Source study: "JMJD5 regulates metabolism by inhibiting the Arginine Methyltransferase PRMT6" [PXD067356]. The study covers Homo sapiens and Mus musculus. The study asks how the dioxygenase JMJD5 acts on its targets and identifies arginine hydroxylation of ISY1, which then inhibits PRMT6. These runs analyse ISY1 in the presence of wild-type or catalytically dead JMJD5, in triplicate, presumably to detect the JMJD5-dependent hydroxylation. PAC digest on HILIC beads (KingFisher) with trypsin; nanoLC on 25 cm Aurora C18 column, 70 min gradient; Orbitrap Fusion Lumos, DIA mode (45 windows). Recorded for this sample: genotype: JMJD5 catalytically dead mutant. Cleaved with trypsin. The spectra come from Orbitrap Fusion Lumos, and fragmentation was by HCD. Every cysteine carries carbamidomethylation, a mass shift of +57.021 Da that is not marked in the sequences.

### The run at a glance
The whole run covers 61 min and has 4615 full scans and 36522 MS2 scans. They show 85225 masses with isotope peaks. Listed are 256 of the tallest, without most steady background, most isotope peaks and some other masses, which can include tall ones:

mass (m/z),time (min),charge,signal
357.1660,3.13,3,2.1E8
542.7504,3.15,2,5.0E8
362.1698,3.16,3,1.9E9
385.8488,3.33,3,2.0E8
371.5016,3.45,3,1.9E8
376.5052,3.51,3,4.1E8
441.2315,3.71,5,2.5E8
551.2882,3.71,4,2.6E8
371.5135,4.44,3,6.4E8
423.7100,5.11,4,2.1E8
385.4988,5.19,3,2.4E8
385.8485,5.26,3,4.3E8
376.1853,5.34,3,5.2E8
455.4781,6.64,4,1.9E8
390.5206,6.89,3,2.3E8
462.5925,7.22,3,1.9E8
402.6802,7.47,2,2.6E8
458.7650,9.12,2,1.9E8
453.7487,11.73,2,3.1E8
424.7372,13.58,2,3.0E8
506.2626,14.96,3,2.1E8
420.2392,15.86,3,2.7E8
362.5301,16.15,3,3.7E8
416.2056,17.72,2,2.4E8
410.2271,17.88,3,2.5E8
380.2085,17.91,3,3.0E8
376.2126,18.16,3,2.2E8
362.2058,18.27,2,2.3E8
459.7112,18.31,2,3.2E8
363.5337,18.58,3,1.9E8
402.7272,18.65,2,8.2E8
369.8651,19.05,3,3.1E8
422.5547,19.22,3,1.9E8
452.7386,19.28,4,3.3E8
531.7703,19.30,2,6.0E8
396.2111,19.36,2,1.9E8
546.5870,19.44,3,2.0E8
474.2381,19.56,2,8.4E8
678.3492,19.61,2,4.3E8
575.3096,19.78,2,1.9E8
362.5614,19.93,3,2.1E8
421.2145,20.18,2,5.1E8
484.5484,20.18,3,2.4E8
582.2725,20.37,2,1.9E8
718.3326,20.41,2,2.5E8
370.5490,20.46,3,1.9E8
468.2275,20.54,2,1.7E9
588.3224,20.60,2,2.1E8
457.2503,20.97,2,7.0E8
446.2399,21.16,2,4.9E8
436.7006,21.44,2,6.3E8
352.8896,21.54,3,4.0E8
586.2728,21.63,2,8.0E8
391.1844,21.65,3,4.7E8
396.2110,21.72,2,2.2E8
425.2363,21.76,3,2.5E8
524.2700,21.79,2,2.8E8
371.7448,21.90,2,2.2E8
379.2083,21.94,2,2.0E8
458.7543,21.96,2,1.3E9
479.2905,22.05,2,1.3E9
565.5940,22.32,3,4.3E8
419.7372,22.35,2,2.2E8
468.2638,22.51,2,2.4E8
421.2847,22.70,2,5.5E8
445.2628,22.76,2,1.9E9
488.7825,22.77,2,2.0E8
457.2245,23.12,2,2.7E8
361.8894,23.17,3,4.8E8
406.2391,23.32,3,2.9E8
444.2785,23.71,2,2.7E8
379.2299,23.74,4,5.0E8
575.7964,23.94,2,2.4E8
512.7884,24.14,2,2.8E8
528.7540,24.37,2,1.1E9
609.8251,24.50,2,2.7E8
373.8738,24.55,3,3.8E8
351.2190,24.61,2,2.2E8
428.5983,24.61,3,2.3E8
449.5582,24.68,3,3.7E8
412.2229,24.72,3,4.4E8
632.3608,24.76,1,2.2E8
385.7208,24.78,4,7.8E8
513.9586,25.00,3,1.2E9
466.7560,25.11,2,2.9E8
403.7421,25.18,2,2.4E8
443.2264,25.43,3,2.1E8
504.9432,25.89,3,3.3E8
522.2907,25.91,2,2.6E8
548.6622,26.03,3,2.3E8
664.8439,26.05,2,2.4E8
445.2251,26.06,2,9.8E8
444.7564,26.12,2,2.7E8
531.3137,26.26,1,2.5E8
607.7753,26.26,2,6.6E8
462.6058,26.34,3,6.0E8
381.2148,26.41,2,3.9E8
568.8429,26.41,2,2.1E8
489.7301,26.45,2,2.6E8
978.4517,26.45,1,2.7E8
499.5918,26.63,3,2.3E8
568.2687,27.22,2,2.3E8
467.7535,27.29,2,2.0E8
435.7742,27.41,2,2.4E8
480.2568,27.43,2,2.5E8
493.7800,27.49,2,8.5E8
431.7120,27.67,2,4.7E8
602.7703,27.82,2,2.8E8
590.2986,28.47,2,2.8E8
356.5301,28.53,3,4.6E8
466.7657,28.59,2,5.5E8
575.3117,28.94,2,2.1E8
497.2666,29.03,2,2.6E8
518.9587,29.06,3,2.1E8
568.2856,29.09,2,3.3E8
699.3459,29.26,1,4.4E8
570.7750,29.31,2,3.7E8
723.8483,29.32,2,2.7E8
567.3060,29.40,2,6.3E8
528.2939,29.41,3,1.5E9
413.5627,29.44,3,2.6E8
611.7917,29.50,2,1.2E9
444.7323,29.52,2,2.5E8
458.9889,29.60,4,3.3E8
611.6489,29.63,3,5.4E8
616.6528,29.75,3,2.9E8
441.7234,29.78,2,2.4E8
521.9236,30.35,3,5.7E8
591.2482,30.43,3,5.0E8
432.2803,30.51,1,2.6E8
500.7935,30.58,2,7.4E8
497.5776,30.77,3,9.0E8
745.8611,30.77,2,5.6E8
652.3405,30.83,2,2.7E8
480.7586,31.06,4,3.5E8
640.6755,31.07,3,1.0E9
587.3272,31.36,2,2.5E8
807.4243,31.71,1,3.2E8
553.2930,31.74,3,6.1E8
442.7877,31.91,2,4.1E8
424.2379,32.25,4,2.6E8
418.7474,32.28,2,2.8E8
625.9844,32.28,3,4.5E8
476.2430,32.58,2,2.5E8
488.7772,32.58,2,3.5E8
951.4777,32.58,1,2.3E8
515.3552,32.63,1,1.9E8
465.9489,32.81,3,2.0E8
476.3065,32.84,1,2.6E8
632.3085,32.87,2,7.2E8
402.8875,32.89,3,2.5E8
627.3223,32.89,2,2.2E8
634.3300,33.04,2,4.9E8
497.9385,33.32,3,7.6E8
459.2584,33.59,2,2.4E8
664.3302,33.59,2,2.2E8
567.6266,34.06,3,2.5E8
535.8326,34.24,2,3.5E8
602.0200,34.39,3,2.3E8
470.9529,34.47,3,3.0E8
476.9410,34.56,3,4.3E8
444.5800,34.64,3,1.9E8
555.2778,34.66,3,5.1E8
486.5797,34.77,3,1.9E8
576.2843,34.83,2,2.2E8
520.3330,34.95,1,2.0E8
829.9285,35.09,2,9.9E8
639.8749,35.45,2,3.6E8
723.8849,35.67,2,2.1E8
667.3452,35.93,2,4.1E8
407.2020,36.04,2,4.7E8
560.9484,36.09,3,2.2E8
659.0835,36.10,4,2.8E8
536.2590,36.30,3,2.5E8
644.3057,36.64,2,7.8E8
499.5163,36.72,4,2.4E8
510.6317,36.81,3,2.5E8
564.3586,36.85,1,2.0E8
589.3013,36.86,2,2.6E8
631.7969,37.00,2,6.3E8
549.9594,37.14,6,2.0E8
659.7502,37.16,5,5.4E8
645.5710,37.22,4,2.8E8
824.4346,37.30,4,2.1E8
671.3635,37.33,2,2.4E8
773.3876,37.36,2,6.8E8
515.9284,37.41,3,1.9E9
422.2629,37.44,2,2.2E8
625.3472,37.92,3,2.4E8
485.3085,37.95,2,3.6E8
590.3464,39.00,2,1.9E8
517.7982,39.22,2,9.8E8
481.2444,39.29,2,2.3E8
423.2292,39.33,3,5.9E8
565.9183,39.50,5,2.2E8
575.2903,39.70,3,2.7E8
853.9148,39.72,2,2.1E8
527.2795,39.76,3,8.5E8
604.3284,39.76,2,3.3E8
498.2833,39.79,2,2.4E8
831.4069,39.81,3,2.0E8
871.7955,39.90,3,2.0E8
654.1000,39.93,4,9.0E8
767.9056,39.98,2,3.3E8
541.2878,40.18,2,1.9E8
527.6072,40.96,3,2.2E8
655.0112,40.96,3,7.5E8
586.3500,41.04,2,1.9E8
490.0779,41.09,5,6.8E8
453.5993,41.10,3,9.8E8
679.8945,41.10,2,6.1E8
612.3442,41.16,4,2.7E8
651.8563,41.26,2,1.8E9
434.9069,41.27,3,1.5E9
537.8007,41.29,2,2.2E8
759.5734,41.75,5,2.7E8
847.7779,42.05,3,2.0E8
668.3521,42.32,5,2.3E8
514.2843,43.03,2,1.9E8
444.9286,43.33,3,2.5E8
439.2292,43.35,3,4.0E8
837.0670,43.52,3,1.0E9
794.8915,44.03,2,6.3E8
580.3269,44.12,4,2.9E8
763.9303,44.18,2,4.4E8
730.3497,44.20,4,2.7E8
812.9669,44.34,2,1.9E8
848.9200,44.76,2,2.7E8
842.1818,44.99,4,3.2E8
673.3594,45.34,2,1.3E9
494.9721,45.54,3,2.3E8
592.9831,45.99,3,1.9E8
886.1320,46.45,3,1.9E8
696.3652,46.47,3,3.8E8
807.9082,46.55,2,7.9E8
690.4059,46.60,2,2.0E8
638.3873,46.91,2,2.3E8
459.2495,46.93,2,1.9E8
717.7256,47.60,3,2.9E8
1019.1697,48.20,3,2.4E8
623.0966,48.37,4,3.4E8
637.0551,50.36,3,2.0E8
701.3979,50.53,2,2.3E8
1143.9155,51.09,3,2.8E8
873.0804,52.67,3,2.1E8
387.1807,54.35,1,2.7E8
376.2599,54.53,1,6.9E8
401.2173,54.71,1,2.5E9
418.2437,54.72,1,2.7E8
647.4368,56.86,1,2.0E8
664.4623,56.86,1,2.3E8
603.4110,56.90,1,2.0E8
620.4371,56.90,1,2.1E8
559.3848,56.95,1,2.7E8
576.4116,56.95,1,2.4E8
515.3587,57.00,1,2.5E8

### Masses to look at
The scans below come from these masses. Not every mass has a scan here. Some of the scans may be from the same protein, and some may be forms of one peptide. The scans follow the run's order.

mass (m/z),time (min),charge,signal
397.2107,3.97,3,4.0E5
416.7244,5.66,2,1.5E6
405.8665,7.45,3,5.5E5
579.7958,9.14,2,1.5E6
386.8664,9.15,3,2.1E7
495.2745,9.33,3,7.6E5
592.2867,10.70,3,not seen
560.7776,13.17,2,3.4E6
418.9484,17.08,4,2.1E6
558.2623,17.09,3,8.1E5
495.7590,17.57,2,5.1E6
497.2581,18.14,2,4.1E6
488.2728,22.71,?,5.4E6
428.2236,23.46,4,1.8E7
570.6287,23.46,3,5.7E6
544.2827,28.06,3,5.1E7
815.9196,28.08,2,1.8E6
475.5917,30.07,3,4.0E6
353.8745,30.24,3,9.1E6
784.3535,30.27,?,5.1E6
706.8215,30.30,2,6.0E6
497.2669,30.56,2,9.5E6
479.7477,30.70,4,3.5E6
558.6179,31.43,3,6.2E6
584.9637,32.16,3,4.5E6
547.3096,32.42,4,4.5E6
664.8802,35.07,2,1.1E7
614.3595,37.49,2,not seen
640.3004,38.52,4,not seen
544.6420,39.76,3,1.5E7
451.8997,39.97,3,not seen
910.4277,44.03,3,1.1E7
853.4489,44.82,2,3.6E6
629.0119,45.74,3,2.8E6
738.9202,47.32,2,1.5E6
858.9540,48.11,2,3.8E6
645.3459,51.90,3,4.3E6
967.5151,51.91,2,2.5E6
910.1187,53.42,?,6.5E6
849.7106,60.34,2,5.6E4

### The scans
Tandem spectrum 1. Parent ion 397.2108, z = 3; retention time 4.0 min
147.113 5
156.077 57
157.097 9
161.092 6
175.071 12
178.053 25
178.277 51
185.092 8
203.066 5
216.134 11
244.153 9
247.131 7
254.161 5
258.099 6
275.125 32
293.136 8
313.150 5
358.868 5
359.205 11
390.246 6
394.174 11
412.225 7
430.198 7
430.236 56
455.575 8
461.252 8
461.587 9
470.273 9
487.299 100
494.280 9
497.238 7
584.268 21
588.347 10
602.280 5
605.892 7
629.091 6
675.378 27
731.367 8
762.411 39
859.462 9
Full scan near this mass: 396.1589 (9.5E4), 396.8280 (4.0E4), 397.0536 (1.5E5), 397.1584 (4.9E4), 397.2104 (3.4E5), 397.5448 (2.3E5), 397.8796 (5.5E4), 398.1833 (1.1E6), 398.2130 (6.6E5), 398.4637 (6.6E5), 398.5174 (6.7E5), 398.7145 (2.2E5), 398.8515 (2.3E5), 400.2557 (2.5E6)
Peptide candidates: {"DSKPSSTPRSK": "99%"}
Assignments:
- y1, 147.11
- int PS-28, 157.10
- a2, 175.07
- int PS, 185.09
- b2, 203.07
- y2-18, 216.13
- y4^2, 244.15
- int PR, 254.16
- b3-18, 313.15
- y10^3, 358.87
- y3, 390.25
- y8^2, 430.24
- y4-17, 470.27
- y4, 487.30
- y9^2, 494.28
- b5-18, 497.24
- b6-18, 584.27
- y5, 588.35
- b6, 602.28
- y6, 675.38
- y7, 762.41
- y8, 859.46

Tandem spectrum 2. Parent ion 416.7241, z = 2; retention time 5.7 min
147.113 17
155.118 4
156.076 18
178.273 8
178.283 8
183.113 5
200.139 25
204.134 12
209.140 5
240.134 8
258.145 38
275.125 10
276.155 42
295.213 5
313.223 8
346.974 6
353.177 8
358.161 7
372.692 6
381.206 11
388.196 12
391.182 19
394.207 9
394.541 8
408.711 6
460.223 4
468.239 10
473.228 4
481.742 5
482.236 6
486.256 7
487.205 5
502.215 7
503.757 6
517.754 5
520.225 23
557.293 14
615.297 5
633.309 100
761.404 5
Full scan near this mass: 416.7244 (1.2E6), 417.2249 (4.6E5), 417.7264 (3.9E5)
Peptide candidates: {"AKIEDEK": "99%"}
Assignments:
- y1, 147.11
- b2-17, 183.11
- b2, 200.14
- y2-18, 258.15
- y2, 276.16
- b3-18, 295.21
- b3, 313.22
- int IED, 358.16
- y6-17^2, 372.69
- y6^2, 381.21
- y3, 391.18
- int KIED, 486.26
- int IEDE, 487.21
- y4-18, 502.22
- y4, 520.23
- b5, 557.29
- y5-18, 615.30
- y5, 633.31
- y6, 761.40

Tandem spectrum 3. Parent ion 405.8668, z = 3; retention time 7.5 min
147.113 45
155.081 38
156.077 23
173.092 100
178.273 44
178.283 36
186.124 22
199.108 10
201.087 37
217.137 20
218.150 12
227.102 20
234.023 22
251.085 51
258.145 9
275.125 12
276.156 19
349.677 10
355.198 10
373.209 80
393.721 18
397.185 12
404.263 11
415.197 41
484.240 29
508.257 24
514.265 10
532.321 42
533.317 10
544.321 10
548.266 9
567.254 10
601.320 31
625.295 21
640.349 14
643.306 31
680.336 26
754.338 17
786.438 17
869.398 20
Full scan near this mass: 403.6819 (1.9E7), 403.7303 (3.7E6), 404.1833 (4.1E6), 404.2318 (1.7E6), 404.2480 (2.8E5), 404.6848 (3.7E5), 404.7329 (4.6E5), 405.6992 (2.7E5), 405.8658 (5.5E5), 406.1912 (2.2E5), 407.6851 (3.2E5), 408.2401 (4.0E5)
Peptide candidates: {"AEGGDGKVEPEK": "99%"}
Assignments:
- y1, 147.11
- a2, 173.09
- int GK, 186.12
- int EP-28, 199.11
- b2, 201.09
- int EP, 227.10
- y2-18, 258.15
- y2, 276.16
- y3-18, 355.20
- y3, 373.21
- y7^2, 393.72
- y4-18, 484.24
- y10^2, 508.26
- y5, 601.32
- y7, 786.44

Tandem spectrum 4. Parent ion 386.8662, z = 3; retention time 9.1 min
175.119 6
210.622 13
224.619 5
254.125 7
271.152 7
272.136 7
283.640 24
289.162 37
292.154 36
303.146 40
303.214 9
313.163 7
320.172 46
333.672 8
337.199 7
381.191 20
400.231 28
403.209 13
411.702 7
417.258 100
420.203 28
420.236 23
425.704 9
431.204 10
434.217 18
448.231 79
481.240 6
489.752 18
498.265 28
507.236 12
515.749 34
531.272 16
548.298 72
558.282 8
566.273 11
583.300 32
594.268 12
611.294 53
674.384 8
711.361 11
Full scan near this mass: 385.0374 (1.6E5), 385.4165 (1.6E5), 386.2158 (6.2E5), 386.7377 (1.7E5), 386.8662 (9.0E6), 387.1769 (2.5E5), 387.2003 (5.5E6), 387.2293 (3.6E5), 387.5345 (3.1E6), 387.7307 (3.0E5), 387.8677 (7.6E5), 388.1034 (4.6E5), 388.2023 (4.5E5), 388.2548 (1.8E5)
Peptide candidates: {"YRQYMNRK": "99%"}
Assignments:
- b3^2, 224.62
- int NR, 271.15
- b2-17, 303.15
- y2, 303.21
- b2, 320.17
- precursor-17^3, 381.19
- y3-17, 400.23
- y6-17^2, 411.70
- y3, 417.26
- a3, 420.24
- b3-17, 431.20
- b3, 448.23
- y7-17^2, 489.75
- y7^2, 498.27
- y4-17, 531.27
- y4, 548.30
- a4, 583.30
- b4-17, 594.27
- b4, 611.29
- y5, 711.36

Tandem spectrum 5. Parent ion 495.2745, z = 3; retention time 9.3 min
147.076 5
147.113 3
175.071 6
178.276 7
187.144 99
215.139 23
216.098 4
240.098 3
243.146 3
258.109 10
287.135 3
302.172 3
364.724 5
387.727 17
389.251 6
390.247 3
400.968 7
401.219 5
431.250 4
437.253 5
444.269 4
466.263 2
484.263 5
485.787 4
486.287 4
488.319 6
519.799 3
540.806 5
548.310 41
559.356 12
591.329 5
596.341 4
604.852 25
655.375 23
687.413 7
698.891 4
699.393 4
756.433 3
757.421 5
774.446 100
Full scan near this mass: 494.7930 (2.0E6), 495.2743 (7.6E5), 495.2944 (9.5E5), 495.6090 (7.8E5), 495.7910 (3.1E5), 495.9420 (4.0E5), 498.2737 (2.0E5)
Peptide candidates: {"SSTLGGRGQLHSRK": "99%"}
Assignments:
- a2, 147.08
- y1, 147.11
- b2, 175.07
- b3-18, 258.11
- y3, 390.25
- y12^3, 437.25
- y13^3, 466.26
- y9^2, 519.80
- y10^2, 548.31
- y11-17^2, 596.34
- y11^2, 604.85
- y12^2, 655.38
- y13^2, 698.89
- y13^2 iso1, 699.39
Another precursor seems to contribute: TISQAVNKK (2+), giving b2 215.14, b3 302.17, y3 389.25, y4 488.32, y5 559.36, y6 687.41, y7 774.45

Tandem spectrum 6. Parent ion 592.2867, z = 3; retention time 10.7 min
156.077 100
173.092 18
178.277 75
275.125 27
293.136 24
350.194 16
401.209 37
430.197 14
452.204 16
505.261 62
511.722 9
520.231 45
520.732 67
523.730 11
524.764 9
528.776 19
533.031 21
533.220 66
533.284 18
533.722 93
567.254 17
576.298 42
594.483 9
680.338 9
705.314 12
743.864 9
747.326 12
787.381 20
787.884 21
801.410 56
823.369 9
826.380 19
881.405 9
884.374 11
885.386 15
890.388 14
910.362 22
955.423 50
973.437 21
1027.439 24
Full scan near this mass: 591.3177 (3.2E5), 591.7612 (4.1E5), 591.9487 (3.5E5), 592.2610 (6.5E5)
Peptide candidates: {"EASQSRGQEPQAPSSSK at M+1": "90%"}
Assignments:
- a2, 173.09
- y8^2, 401.21
- y5, 505.26
- y6, 576.30
- y14^2, 743.86
- y15^2, 787.38
- y15^2 iso1, 787.88
- y8, 801.41
- b8-18, 826.38
- b9-18, 955.42
- b9, 973.44

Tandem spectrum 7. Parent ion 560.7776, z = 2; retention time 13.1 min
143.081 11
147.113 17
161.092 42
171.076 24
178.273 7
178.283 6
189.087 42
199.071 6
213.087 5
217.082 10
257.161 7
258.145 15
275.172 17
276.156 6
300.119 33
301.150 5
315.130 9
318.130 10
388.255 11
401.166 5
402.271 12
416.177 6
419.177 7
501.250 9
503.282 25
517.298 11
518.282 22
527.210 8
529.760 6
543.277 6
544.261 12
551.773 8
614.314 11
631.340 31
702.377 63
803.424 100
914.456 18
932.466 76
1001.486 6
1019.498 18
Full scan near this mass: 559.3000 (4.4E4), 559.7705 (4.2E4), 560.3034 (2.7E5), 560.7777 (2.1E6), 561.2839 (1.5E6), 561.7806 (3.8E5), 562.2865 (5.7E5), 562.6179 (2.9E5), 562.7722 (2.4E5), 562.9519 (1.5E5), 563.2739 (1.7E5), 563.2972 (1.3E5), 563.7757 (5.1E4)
Peptide candidates: {"TSETAQDIQK": "99%"}
Assignments:
- y1, 147.11
- a2, 161.09
- b2-18, 171.08
- b2, 189.09
- int SE-18, 199.07
- int SE, 217.08
- y2-18, 257.16
- y2-17, 258.15
- y2, 275.17
- b3-18, 300.12
- int TAQ, 301.15
- int AQD, 315.13
- b3, 318.13
- y3, 388.26
- b4-18, 401.17
- int TAQD, 416.18
- b4, 419.18
- y9-18^2, 501.25
- y4, 503.28
- precursor-18^2, 551.77
- y5-17, 614.31
- y5, 631.34
- y6, 702.38
- y7, 803.42
- y8-18, 914.46
- y8, 932.47
- y9-18, 1001.49
- y9, 1019.50

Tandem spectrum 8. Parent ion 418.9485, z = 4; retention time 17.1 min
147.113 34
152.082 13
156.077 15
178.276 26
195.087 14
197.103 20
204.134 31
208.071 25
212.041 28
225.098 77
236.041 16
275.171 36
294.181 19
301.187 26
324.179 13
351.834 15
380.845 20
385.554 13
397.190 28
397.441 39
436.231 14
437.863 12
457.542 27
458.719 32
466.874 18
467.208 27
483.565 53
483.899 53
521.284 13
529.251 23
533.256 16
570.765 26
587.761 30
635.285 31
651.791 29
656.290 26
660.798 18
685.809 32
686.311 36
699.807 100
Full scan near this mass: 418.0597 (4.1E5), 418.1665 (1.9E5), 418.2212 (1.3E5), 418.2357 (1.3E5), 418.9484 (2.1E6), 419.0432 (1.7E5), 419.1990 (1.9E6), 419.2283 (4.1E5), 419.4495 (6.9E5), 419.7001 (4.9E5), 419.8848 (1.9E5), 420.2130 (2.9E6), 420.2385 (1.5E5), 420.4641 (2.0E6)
Peptide candidates: {"SHMDRERLDEEAGK": "99%"}
Assignments:
- y1, 147.11
- a2, 197.10
- y2, 204.13
- b2, 225.10
- y3, 275.17
- b9^3, 380.85
- y13^4, 397.19
- y13^4 iso1, 397.44
- b11^3, 466.87
- b11^3 iso1, 467.21
- y12^3, 483.57
- y12^3 iso1, 483.90
- y13^3, 529.25
- y5, 533.26
- b9^2, 570.77
- b10^2, 635.29
- b11^2, 699.81

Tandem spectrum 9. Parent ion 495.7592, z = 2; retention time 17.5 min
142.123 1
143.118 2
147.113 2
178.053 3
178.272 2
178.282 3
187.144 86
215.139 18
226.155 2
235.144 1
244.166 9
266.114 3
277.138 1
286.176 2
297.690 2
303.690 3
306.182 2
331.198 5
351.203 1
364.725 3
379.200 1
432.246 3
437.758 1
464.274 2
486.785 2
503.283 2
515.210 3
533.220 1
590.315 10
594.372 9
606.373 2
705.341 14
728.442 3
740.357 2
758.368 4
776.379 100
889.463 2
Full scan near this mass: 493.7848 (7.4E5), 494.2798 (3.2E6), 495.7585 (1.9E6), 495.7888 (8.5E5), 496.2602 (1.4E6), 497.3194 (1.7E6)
Peptide candidates: {"TIADSATSPK": "99%"}
Assignments:
- y1, 147.11
- a2, 187.14
- b2, 215.14
- y2-18, 226.16
- y2, 244.17
- b3, 286.18
- y3, 331.20
- y4, 432.25
- y5, 503.28
- y6, 590.32
- y7, 705.34
- y8-18, 758.37
- y8, 776.38
- y9, 889.46

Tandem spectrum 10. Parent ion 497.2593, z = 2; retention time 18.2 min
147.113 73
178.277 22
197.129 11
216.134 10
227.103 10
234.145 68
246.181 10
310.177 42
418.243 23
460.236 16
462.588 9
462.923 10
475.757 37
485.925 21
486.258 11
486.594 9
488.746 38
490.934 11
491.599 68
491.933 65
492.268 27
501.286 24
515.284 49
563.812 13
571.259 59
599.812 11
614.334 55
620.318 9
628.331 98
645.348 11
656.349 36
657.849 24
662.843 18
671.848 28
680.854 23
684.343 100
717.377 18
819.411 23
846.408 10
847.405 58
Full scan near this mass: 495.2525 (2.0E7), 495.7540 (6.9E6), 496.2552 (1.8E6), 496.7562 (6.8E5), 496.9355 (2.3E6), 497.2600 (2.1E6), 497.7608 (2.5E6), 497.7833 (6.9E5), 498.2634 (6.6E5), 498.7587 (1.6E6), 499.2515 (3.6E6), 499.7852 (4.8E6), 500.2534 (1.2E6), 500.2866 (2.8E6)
Peptide candidates: {"[Carbamyl]-DRQQLYK": "50%"}
Assignments:
- y1, 147.11
- y2, 310.18
- y6^2, 418.24
- precursor-17^2, 488.75
- b4, 571.26
- a5, 656.35
- b5, 684.34
- a6, 819.41
- b6, 847.41

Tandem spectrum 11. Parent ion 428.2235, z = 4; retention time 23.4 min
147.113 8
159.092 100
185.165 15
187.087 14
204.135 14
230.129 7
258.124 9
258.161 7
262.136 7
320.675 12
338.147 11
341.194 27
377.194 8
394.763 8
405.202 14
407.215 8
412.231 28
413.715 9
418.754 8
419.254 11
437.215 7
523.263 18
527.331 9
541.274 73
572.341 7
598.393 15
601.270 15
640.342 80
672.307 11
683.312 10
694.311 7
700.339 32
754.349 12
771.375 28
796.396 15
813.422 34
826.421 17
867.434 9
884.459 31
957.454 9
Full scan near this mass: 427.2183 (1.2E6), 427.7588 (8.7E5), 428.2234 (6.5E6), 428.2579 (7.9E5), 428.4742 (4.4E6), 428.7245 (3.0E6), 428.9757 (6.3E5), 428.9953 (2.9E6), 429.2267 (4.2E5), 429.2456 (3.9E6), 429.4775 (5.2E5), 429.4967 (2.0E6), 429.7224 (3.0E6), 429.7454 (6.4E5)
Peptide candidates: {"IVRASNGDAWVEAHGK": "99%"}
Assignments:
- y1, 147.11
- immonium W, 159.09
- a2, 185.17
- y2, 204.14
- int AW-28, 230.13
- int AW, 258.12
- y5-18^2, 262.14
- y6^2, 320.68
- int EAH, 338.15
- y3, 341.19
- y7-17^2, 405.20
- b8^2, 407.22
- y4, 412.23
- y7^2, 413.72
- int VEAH, 437.22
- y5-18, 523.26
- b5, 527.33
- y5, 541.27
- y6, 640.34
- b8-17, 796.40
- b8, 813.42
- y7, 826.42
- b9-17, 867.43
- b9, 884.46

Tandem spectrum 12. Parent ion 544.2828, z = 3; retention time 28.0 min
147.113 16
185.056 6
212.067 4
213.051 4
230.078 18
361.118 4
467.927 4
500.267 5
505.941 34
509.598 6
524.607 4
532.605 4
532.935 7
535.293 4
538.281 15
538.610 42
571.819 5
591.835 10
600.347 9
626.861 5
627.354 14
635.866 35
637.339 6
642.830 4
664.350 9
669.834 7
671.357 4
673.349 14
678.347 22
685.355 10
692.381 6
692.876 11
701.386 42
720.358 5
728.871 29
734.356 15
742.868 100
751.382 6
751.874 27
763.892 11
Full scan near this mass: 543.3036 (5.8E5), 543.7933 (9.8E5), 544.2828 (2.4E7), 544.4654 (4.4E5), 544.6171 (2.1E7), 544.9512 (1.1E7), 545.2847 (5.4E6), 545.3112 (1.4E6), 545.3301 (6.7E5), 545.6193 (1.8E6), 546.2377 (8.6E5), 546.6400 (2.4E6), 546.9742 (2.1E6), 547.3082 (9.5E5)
Peptide candidates: {"DNMALQRVREAAEK": "90%"}
Assignments:
- y1, 147.11
- b2-18, 212.07
- b2-17, 213.05
- b2, 230.08
- b3, 361.12
- y12^3, 467.93
- y13^3, 505.94
- y9-17^2, 535.29
- precursor-18^3, 538.28
- precursor-17^3, 538.61
- y10-17^2, 591.84
- y10^2, 600.35
- y11-18^2, 626.86
- y11-17^2, 627.35
- y11^2, 635.87
- b11^2, 642.83
- b12-17^2, 669.83
- b12^2, 678.35
- y12-18^2, 692.38
- y12-17^2, 692.88
- y12^2, 701.39
- b13-17^2, 734.36
- b13^2, 742.87

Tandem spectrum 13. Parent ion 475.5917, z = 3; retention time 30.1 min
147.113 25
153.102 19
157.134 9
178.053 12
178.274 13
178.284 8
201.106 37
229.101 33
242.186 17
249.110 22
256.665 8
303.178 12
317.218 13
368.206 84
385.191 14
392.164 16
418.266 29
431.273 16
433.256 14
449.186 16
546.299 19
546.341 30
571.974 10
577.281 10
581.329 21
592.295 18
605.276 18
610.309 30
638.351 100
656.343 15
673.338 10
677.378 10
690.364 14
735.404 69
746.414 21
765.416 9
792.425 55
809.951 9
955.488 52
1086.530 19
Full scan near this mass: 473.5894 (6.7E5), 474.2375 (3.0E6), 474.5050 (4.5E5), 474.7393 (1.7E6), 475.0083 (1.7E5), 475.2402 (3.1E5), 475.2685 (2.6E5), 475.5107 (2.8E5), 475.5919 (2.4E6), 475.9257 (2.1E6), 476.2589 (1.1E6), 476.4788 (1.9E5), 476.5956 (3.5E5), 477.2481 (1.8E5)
Peptide candidates: {"LKPMYGPGYTGLK": "99%"}
Assignments:
- y1, 147.11
- int PM-28, 201.11
- int PM, 229.10
- b2, 242.19
- y3, 317.22
- y7^2, 368.21
- int PMY, 392.16
- y4, 418.27
- int PMYG, 449.19
- y5, 581.33
- y11^2, 592.30
- y6, 638.35
- y12^2, 656.34
- b6-17, 673.34
- b6, 690.36
- y7, 735.40
- y8, 792.43
- y9, 955.49
- y10, 1086.53

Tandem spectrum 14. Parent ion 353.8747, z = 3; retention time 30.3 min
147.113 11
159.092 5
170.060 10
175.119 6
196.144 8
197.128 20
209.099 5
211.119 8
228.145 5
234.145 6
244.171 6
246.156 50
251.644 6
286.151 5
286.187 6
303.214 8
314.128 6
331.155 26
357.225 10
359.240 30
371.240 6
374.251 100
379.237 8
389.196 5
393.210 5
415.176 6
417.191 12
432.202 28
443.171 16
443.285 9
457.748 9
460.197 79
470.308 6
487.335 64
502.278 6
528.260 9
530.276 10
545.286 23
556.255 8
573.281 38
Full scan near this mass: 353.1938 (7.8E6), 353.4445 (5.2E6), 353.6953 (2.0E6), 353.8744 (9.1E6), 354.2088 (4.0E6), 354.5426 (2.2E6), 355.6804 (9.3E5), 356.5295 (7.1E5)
Peptide candidates: {"[Carbamyl]-MRELLARK": "90%"}
Assignments:
- y1, 147.11
- int AR, 228.15
- y4^2, 244.17
- int RE, 286.15
- y2-17, 286.19
- y2, 303.21
- b2-17, 314.13
- b2, 331.16
- y3-17, 357.23
- y3, 374.25
- a3, 432.20
- b3-17, 443.17
- y7^2, 443.29
- b3, 460.20
- y4-17, 470.31
- y4, 487.34
- a4, 545.29
- b4-17, 556.26
- b4, 573.28

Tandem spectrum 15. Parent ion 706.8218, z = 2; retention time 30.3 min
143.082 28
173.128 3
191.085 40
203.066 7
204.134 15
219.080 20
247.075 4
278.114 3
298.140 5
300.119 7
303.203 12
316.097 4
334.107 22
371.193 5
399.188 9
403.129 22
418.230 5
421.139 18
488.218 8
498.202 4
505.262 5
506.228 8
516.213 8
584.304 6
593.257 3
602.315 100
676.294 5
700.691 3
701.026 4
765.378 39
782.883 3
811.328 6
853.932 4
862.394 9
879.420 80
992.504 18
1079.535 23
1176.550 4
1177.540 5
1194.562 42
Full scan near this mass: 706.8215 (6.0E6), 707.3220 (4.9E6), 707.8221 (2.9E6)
Peptide candidates: {"SMDSINYPSDVGK": "99%"}
Assignments:
- a2, 191.09
- int DS, 203.07
- y2, 204.13
- b2, 219.08
- int MD, 247.08
- int NY, 278.11
- int PSD, 300.12
- y3, 303.20
- b3-18, 316.10
- b3, 334.11
- int PSDV, 399.19
- b4-18, 403.13
- y4, 418.23
- b4, 421.14
- y5, 505.26
- b5-18, 516.21
- y6-18, 584.30
- y6, 602.32
- y7, 765.38
- b7, 811.33
- y8-17, 862.39
- y8, 879.42
- y9, 992.50
- y10, 1079.54
- y11-18, 1176.55
- y11-17, 1177.54
- y11, 1194.56

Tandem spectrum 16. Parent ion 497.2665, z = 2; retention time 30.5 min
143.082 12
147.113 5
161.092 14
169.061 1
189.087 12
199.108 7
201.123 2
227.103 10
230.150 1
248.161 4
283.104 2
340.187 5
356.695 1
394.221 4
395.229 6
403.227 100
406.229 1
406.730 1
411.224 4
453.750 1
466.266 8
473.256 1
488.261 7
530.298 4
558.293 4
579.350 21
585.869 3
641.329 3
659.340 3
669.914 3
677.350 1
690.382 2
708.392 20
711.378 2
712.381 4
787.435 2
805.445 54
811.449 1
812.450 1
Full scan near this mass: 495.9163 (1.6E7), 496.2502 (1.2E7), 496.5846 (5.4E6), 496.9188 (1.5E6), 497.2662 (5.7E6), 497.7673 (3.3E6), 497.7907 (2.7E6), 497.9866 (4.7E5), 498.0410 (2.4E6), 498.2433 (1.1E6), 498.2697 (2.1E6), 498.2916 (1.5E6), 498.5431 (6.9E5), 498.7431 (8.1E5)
Peptide candidates: {"STPELAFTK": "99%"}
Assignments:
- y1, 147.11
- a2, 161.09
- b2, 189.09
- int TP, 199.11
- int PE, 227.10
- y2-18, 230.15
- y2, 248.16
- int PEL, 340.19
- y7-18^2, 394.22
- y3, 395.23
- y7^2, 403.23
- int PELA, 411.22
- y8^2, 453.75
- y4, 466.27
- precursor-18^2, 488.26
- int PELAF, 558.29
- y5, 579.35
- int PELAFT, 659.34
- y6-18, 690.38
- y6, 708.39
- y7-18, 787.44
- y7, 805.45

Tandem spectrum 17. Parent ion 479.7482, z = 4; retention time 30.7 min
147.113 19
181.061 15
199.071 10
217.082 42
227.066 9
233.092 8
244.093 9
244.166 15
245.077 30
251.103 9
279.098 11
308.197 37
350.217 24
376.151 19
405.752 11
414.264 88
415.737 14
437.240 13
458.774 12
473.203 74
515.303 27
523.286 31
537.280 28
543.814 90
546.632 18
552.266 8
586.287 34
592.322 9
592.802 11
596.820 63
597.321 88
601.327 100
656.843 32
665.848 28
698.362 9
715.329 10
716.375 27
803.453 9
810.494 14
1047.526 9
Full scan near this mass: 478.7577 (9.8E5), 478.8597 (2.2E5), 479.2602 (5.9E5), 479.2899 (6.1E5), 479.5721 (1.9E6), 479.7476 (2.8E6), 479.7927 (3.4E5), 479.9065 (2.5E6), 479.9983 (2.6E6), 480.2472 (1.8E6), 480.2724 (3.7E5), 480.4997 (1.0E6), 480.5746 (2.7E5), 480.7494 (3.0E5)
Peptide candidates: {"YDPPLEDGAMPSARLRK": "99%"}
Assignments:
- y1, 147.11
- int ED-28, 217.08
- int ED-18, 227.07
- int DGA, 244.09
- int ED, 245.08
- a2, 251.10
- b2, 279.10
- int PPL, 308.20
- b3, 376.15
- y7-17^2, 405.75
- y7^2, 414.26
- int PPLE, 437.24
- b4, 473.20
- y9^2, 515.30
- y10^2, 543.81
- y15^3, 546.63
- int PPLED, 552.27
- b5, 586.29
- y11-18^2, 592.32
- y11^2, 601.33
- y12-18^2, 656.84
- y12^2, 665.85
- b6, 715.33
- y7-17, 810.49

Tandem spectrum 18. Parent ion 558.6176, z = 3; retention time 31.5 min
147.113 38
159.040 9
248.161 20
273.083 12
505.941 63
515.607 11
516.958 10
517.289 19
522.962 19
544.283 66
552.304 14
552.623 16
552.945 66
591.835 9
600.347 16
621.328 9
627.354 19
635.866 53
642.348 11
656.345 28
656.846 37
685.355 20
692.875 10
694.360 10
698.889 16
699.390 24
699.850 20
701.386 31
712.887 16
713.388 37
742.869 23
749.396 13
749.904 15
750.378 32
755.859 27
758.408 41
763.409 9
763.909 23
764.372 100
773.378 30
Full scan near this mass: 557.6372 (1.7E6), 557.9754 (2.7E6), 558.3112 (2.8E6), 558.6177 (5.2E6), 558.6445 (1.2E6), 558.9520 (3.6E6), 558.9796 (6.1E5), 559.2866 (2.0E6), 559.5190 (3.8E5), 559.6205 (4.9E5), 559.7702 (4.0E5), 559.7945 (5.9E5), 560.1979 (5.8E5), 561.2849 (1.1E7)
Peptide candidates: {"[Carbamyl]-DNMALQRVREAAEK": "35%"}
Assignments:
- y1, 147.11
- b1, 159.04
- b2, 273.08
- y13^3, 505.94
- precursor-17^3, 552.95
- y10-17^2, 591.84
- y10^2, 600.35
- y11-17^2, 627.35
- y11^2, 635.87
- y12-17^2, 692.88
- b12^2, 699.85
- y12^2, 701.39
- y13-18^2, 749.40
- y13-18^2 iso1, 749.90
- b13-17^2, 755.86
- y13^2, 758.41
- b13^2, 764.37

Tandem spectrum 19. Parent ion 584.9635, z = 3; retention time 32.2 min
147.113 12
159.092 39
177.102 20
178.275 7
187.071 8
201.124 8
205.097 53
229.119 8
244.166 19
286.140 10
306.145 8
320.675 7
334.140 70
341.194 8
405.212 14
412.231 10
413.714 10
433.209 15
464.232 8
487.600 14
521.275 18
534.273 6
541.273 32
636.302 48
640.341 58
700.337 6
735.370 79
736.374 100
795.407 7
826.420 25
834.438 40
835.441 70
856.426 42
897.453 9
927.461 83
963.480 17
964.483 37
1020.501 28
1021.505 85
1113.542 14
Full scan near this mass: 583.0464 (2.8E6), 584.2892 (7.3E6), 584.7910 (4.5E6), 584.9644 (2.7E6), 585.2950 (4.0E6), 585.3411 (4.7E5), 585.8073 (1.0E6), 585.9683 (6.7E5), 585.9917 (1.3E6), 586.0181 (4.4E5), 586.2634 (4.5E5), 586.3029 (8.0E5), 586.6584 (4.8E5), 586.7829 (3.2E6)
Peptide candidates: not identified

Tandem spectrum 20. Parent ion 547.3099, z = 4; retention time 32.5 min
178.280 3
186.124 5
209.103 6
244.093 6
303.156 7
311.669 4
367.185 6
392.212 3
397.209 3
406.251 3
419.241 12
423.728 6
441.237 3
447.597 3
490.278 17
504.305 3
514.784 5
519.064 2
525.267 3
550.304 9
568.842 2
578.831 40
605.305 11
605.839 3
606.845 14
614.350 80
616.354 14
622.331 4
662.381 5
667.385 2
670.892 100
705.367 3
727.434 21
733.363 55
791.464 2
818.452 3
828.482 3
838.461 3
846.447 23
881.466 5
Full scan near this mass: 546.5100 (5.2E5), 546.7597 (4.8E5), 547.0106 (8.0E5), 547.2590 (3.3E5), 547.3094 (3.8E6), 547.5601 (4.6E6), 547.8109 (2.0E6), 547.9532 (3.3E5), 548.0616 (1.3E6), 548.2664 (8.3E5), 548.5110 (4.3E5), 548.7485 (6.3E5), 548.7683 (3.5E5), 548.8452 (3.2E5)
Peptide candidates: {"HAPLADQILAGNAVRAGVREK": "90%"}
Assignments:
- b2, 209.10
- int DQ, 244.09
- b6^2, 303.16
- b7^2, 367.19
- int PLAD, 397.21
- b4, 419.24
- b8^2, 423.73
- y13^3, 447.60
- b5, 490.28
- int PLADQ, 525.27
- y11^2, 578.83
- b6, 605.31
- y12-17^2, 605.84
- y12^2, 614.35
- y13-17^2, 662.38
- y13^2, 670.89
- a7, 705.37
- y14^2, 727.43
- b7, 733.36
- y15^2, 791.46
- a8, 818.45
- b8, 846.45

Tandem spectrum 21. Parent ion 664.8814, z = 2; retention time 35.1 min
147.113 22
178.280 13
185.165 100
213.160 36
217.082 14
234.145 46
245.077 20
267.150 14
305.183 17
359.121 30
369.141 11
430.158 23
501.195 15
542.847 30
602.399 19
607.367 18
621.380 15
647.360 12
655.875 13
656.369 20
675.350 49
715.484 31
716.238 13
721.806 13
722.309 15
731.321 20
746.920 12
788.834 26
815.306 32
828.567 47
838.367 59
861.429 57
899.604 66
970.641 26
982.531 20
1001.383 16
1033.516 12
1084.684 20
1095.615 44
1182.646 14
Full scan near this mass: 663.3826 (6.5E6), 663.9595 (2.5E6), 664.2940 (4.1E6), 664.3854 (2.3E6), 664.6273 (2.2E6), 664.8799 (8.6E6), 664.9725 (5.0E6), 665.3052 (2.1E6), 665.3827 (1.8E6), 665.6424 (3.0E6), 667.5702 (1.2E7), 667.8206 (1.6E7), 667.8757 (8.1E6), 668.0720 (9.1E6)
Peptide candidates: {"DENAALIRVISK": "99%"}
Assignments:
- y1, 147.11
- int VI-28, 185.17
- int VI, 213.16
- a2, 217.08
- y2, 234.15
- b2, 245.08
- b3, 359.12
- b4, 430.16
- b5, 501.20
- y10^2, 542.85
- y5, 602.40
- y11^2, 607.37
- precursor-18^2, 655.88
- precursor-17^2, 656.37
- y6, 715.48
- y7, 828.57
- y8, 899.60
- y9, 970.64
- b9, 982.53
- y10, 1084.68
- b10, 1095.62
- b11, 1182.65

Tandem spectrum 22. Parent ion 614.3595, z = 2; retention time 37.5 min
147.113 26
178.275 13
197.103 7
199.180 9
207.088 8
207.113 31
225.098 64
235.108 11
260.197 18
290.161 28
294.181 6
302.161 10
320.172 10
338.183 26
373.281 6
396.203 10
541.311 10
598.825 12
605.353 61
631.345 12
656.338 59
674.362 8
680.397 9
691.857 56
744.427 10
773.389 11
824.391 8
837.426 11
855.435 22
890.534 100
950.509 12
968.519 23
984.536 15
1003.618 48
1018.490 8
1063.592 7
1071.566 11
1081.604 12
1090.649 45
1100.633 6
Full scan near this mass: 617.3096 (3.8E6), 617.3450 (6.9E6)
Peptide candidates: {"HSLPLGSYLLK": "99%"}
Assignments:
- y1, 147.11
- a2, 197.10
- b2-18, 207.09
- b2, 225.10
- y2, 260.20
- b3-18, 320.17
- b3, 338.18
- y3, 373.28
- b10^2, 541.31
- int PLGSYL, 631.35
- b7-18, 674.36
- y6, 680.40
- b8-18, 837.43
- b8, 855.44
- y8, 890.53
- b9-18, 950.51
- b9, 968.52
- y9, 1003.62
- b10-18, 1063.59
- b10, 1081.60
- y10, 1090.65

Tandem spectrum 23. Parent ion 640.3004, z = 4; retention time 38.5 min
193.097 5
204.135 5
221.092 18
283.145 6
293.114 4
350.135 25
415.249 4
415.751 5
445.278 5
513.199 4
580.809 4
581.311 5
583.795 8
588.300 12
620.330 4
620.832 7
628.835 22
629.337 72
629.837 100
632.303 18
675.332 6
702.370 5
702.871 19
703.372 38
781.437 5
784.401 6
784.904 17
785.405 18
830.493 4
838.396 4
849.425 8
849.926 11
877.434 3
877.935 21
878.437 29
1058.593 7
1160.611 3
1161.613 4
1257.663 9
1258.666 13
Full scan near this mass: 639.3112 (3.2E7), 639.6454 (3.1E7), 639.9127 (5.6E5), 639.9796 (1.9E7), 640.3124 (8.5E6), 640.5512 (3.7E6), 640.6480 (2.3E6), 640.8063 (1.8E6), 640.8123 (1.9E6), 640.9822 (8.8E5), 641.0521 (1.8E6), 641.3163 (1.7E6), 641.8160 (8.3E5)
Peptide candidates: {"QAILEMDAIHHPGFCYSPEGGTK": "60%"}
Assignments:
- y6, 588.30
- y7, 675.33
- y8, 838.40

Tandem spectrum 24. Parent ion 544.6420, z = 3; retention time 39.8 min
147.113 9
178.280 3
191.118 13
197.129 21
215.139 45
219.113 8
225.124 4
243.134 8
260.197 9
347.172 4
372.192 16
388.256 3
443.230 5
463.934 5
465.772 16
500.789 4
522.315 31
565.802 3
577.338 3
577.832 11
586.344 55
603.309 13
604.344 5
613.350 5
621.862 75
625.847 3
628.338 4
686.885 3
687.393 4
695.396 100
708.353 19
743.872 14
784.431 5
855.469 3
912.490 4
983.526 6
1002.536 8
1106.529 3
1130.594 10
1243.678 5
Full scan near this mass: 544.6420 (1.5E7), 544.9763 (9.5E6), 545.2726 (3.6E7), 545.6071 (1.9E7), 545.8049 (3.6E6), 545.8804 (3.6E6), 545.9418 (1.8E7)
Peptide candidates: {"EIFAQLSREAVQIK": "99%"}
Assignments:
- y1, 147.11
- int FA-28, 191.12
- a2, 215.14
- int FA, 219.11
- b2-18, 225.12
- b2, 243.13
- y2, 260.20
- int FAQ, 347.17
- b3-18, 372.19
- y3, 388.26
- b4-18, 443.23
- y12^3, 463.93
- y8^2, 465.77
- y9^2, 522.32
- y10-18^2, 577.34
- y10-17^2, 577.83
- y10^2, 586.34
- y11-17^2, 613.35
- y11^2, 621.86
- y12-17^2, 686.89
- y12-17^2 iso1, 687.39
- y12^2, 695.40

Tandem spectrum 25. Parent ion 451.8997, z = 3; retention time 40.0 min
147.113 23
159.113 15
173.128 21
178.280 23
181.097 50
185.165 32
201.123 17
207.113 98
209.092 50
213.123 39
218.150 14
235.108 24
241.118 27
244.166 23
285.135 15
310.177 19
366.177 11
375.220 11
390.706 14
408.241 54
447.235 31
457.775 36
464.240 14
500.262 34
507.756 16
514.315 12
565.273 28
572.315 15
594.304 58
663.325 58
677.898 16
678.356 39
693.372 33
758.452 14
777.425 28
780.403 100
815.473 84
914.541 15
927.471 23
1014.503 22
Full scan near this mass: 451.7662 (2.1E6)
Peptide candidates: {"EPLSFSVFHYK": "99%"}
Assignments:
- y1, 147.11
- b2-18, 209.09
- y2, 310.18
- y6^2, 390.71
- y3, 447.24
- y7^2, 464.24
- y8^2, 507.76
- y4, 594.30
- y5, 693.37
- y6, 780.40
- y7, 927.47
- y8, 1014.50

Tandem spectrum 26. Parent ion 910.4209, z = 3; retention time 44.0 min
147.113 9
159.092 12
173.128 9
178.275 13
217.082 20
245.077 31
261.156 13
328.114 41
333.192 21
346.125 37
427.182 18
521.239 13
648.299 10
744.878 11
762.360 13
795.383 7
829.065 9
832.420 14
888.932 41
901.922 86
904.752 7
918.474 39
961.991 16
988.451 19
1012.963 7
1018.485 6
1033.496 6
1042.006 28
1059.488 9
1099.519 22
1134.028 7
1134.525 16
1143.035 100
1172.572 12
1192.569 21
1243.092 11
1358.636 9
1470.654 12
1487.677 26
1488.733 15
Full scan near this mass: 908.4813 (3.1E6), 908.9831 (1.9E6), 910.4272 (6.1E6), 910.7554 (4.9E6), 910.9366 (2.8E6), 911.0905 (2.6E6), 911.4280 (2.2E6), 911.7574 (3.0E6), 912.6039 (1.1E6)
Peptide candidates: {"DETVSDCSPHIANIGRLVEDMENK": "90%"}
Assignments:
- y1, 147.11
- a2, 217.08
- b2, 245.08
- y2, 261.16
- b3-18, 328.11
- b3, 346.13
- b4-18, 427.18
- y4, 521.24
- y13^2, 744.88
- y21^3, 795.38
- y22^3, 829.07
- precursor-17^3, 904.75
- y16^2, 918.47
- y17^2, 961.99
- y18-17^2, 1033.50
- y18^2, 1042.01
- y19^2, 1099.52
- y20-18^2, 1134.03
- y20-17^2, 1134.53
- y20^2, 1143.04
- y10-18, 1172.57
- y21^2, 1192.57
- y22^2, 1243.09

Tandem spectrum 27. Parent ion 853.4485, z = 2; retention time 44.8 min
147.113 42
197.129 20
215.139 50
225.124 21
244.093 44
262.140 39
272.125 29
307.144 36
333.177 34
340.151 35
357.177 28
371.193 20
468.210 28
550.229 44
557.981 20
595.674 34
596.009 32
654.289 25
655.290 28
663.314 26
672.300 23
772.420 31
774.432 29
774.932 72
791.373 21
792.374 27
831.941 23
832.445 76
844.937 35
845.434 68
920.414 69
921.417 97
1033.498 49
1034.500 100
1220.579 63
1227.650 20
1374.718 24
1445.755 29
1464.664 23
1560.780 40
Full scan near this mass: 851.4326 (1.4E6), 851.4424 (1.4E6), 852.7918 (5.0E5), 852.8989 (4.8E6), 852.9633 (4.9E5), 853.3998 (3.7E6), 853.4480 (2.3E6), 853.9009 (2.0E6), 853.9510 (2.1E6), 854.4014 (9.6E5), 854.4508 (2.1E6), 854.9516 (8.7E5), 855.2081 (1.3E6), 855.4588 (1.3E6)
Peptide candidates: {"[Carbamyl]-DIVNGLRSVQTFADK": "30%"}
Assignments:
- y1, 147.11
- y2, 262.14
- b2, 272.13
- y3, 333.18
- b3, 371.19
- b4-17, 468.21
- y14^2, 774.43
- precursor-17^2, 844.94
- precursor-17^2 iso1, 845.43

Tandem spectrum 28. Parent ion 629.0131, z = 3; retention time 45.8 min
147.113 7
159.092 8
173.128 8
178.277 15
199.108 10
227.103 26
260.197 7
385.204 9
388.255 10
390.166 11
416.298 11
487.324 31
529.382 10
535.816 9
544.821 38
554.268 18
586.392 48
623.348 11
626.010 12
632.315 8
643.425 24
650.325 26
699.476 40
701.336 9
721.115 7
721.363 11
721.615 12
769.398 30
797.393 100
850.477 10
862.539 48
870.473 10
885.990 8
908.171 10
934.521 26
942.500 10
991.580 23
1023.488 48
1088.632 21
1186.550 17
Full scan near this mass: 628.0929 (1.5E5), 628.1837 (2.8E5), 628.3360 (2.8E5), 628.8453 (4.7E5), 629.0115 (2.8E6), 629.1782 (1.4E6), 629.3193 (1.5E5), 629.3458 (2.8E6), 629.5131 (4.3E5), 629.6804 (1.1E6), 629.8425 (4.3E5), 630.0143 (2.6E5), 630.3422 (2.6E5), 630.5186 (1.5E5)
Peptide candidates: {"TSRFASFPEYLVVQIK": "99%"}
Assignments:
- y1, 147.11
- int PE-28, 199.11
- int PE, 227.10
- y2, 260.20
- y3, 388.26
- int PEY, 390.17
- y4, 487.32
- y9-18^2, 535.82
- y9^2, 544.82
- y5, 586.39
- b6-18, 632.32
- b6, 650.33
- y6, 699.48
- a7, 769.40
- b7, 797.39
- y7, 862.54
- y8, 991.58
- b9, 1023.49
- y9, 1088.63
- b10, 1186.55

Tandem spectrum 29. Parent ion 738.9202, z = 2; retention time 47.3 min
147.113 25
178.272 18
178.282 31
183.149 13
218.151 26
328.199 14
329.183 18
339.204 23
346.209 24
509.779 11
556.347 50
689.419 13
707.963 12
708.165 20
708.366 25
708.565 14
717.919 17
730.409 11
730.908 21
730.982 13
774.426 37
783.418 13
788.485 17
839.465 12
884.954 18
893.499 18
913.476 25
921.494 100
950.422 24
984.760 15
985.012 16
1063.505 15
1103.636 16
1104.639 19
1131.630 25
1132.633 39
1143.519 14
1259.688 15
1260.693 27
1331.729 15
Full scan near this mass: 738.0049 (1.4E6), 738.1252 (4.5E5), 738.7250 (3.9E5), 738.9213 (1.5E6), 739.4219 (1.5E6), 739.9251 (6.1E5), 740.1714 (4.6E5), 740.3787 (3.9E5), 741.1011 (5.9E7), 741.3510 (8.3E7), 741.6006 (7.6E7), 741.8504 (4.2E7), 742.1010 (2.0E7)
Peptide candidates: {"[Carbamyl]-GRGVTFLFPIQAK": "45%"}
Assignments:
- y1, 147.11
- y2, 218.15
- y3-18, 328.20
- y3-17, 329.18
- int PIQ, 339.20
- y3, 346.21
- b9^2, 509.78
- y5, 556.35
- precursor-17^2, 730.41
- b7, 774.43
- a8, 893.50
- b8, 921.49
- a10, 1103.64
- a10 iso1, 1104.64
- b10, 1131.63
- b11, 1259.69

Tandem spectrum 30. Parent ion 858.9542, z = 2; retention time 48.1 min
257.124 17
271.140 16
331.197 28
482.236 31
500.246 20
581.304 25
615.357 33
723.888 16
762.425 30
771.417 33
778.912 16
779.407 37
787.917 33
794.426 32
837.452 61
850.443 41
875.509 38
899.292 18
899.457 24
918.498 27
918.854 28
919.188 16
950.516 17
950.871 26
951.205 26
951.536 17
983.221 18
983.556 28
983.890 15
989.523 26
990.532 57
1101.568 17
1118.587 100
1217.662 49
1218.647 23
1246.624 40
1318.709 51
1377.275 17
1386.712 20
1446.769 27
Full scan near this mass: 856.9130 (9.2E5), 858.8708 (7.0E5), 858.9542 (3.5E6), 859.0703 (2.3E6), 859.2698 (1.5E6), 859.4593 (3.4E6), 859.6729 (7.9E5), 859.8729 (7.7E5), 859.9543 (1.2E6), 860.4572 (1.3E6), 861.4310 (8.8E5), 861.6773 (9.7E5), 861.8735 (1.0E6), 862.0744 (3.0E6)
Peptide candidates: {"[Carbamyl]-VQQTVQDLFGRAPSK": "85%"}
Assignments:
- int QQ, 257.12
- b2, 271.14
- y3, 331.20
- b4-18, 482.24
- b4, 500.25
- b5-18, 581.30
- y6, 615.36
- y13^2, 723.89
- y7, 762.43
- y14-18^2, 778.91
- y14-17^2, 779.41
- y14^2, 787.92
- precursor-17^2, 850.44
- y8, 875.51
- y9, 990.53
- y10-17, 1101.57
- y10, 1118.59
- y11, 1217.66
- y12, 1318.71
- b12, 1386.71
- y13, 1446.77

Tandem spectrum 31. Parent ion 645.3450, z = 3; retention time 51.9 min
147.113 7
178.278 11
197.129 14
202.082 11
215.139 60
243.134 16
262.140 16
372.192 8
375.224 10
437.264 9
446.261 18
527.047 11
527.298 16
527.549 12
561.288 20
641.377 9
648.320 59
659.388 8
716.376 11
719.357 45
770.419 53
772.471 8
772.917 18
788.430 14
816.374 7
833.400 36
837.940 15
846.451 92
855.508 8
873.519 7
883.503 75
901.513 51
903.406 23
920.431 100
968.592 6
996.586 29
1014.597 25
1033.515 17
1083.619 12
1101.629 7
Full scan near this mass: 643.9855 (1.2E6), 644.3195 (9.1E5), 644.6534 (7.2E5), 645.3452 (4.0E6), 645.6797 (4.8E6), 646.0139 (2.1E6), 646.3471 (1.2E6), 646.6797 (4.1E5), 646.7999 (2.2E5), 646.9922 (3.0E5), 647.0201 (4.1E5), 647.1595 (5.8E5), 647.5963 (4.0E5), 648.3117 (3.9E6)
Peptide candidates: {"EIFLRELISNASDALDK": "99%"}
Assignments:
- y1, 147.11
- int SN, 202.08
- a2, 215.14
- b2, 243.13
- y2, 262.14
- b3-18, 372.19
- y3, 375.22
- y4, 446.26
- y5, 561.29
- b5-18, 641.38
- y6, 648.32
- b5, 659.39
- y13^2, 716.38
- y7, 719.36
- b6-18, 770.42
- y14^2, 772.92
- b6, 788.43
- y8-17, 816.37
- y8, 833.40
- y15-17^2, 837.94
- y15^2, 846.45
- a7, 873.52
- b7-18, 883.50
- b7, 901.51
- y9-17, 903.41
- y9, 920.43
- b8-18, 996.59
- b8, 1014.60
- y10, 1033.52
- b9-18, 1083.62
- b9, 1101.63

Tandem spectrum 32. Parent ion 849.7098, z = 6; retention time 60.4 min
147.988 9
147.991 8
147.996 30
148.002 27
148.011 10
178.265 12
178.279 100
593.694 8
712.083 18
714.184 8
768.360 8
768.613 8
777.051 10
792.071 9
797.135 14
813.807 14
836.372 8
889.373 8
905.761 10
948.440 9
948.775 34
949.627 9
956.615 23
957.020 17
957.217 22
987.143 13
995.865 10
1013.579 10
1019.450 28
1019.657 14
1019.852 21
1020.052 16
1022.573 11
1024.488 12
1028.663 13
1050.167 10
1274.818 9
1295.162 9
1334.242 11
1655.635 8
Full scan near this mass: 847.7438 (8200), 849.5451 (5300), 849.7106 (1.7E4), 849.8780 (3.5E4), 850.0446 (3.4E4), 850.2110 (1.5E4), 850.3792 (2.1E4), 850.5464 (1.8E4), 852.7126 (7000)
Peptide candidates: not identified

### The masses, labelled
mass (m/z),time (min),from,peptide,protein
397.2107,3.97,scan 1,DSKPSSTPRSK,NPM1
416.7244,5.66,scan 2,AKIEDEK,NAP1L1
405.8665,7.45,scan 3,AEGGDGKVEPEK,HECTD4
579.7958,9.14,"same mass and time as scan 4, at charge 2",YRQYMNRK,SNRNP27
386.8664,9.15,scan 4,YRQYMNRK,SNRNP27
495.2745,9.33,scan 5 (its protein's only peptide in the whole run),SSTLGGRGQLHSRK,PRICKLE2 (rests on one peptide)
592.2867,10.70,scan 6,EASQSRGQEPQAPSSSK at M+1,PPP1R12C
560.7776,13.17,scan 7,TSETAQDIQK,PLEKHG1
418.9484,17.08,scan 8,SHMDRERLDEEAGK,LIN37
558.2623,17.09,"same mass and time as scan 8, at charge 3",SHMDRERLDEEAGK,LIN37
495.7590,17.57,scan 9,TIADSATSPK,PLEKHG1
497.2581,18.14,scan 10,[Carbamyl]-DRQQLYK (uncertain),"CSTF1, if the peptide is right"
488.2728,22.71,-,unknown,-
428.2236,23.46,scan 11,IVRASNGDAWVEAHGK,HSPA9
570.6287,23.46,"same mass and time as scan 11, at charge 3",IVRASNGDAWVEAHGK,HSPA9
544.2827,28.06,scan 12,DNMALQRVREAAEK,HSPA9
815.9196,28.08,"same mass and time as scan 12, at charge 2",DNMALQRVREAAEK,HSPA9
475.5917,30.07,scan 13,LKPMYGPGYTGLK,USP13
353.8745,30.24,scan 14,[Carbamyl]-MRELLARK,HSPA9
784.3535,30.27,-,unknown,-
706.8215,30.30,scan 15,SMDSINYPSDVGK,PLEKHG1
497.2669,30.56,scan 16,STPELAFTK,PLEKHG1
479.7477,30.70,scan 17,YDPPLEDGAMPSARLRK,CAPZB
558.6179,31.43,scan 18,[Carbamyl]-DNMALQRVREAAEK (only a guess),"HSPA9, if the peptide is right"
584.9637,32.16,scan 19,unknown,-
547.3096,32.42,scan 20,HAPLADQILAGNAVRAGVREK,BYSL
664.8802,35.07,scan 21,DENAALIRVISK,PPP1R12C
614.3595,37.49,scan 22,HSLPLGSYLLK,PLEKHG1 (or a close relative)
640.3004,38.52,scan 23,QAILEMDAIHHPGFCYSPEGGTK (uncertain),"PLEKHG1, if the peptide is right"
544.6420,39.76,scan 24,EIFAQLSREAVQIK,MED17
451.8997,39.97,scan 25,EPLSFSVFHYK,PLEKHG1
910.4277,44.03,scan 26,DETVSDCSPHIANIGRLVEDMENK,CAPZB
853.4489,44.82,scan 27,[Carbamyl]-DIVNGLRSVQTFADK (only a guess),"CAPZB, if the peptide is right"
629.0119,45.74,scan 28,TSRFASFPEYLVVQIK,USP13
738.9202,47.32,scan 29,[Carbamyl]-GRGVTFLFPIQAK (only a guess),"DDX21, if the peptide is right"
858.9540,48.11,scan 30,[Carbamyl]-VQQTVQDLFGRAPSK,HSPA9
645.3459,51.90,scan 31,EIFLRELISNASDALDK,HSP90AB1 (or a close relative)
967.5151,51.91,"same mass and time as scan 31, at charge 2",EIFLRELISNASDALDK,HSP90AB1 (or a close relative)
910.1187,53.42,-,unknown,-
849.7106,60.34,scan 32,unknown,-

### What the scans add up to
- Scans 6 and 21: 2 peptides of Protein phosphatase 1 regulatory subunit 12C (PPP1R12C, Q9BZL4). These scans cover residues 323-339 and 768-779 of its 782 residues.
- Scans 7, 9, 15, 16, 22 and 25: 6 peptides of Pleckstrin homology domain-containing family G member 1 (PLEKHG1, Q9ULL1). These scans cover residues 101-110, 237-247, 378-388, 481-490, 695-703 and 1192-1204 of its 1385 residues. 1 of the peptides could also come from a close relative. Scan 23 may belong here too.
- Scans 11, 12, 14 and 30: 4 peptides of Stress-70 protein, mitochondrial (HSPA9, P38646). These scans cover residues 144-159, 301-314, 395-409 and 618-625 of its 679 residues. Scan 18 may belong here too.
- Scans 13 and 28: 2 peptides of Ubiquitin carboxyl-terminal hydrolase 13 (USP13, Q92995). These scans cover residues 327-339 and 571-586 of its 863 residues.
- Scans 17 and 26: 2 peptides of F-actin-capping protein subunit beta (CAPZB, P47756). These scans cover residues 79-95 and 200-223 of its 272 residues. Scan 27 may belong here too.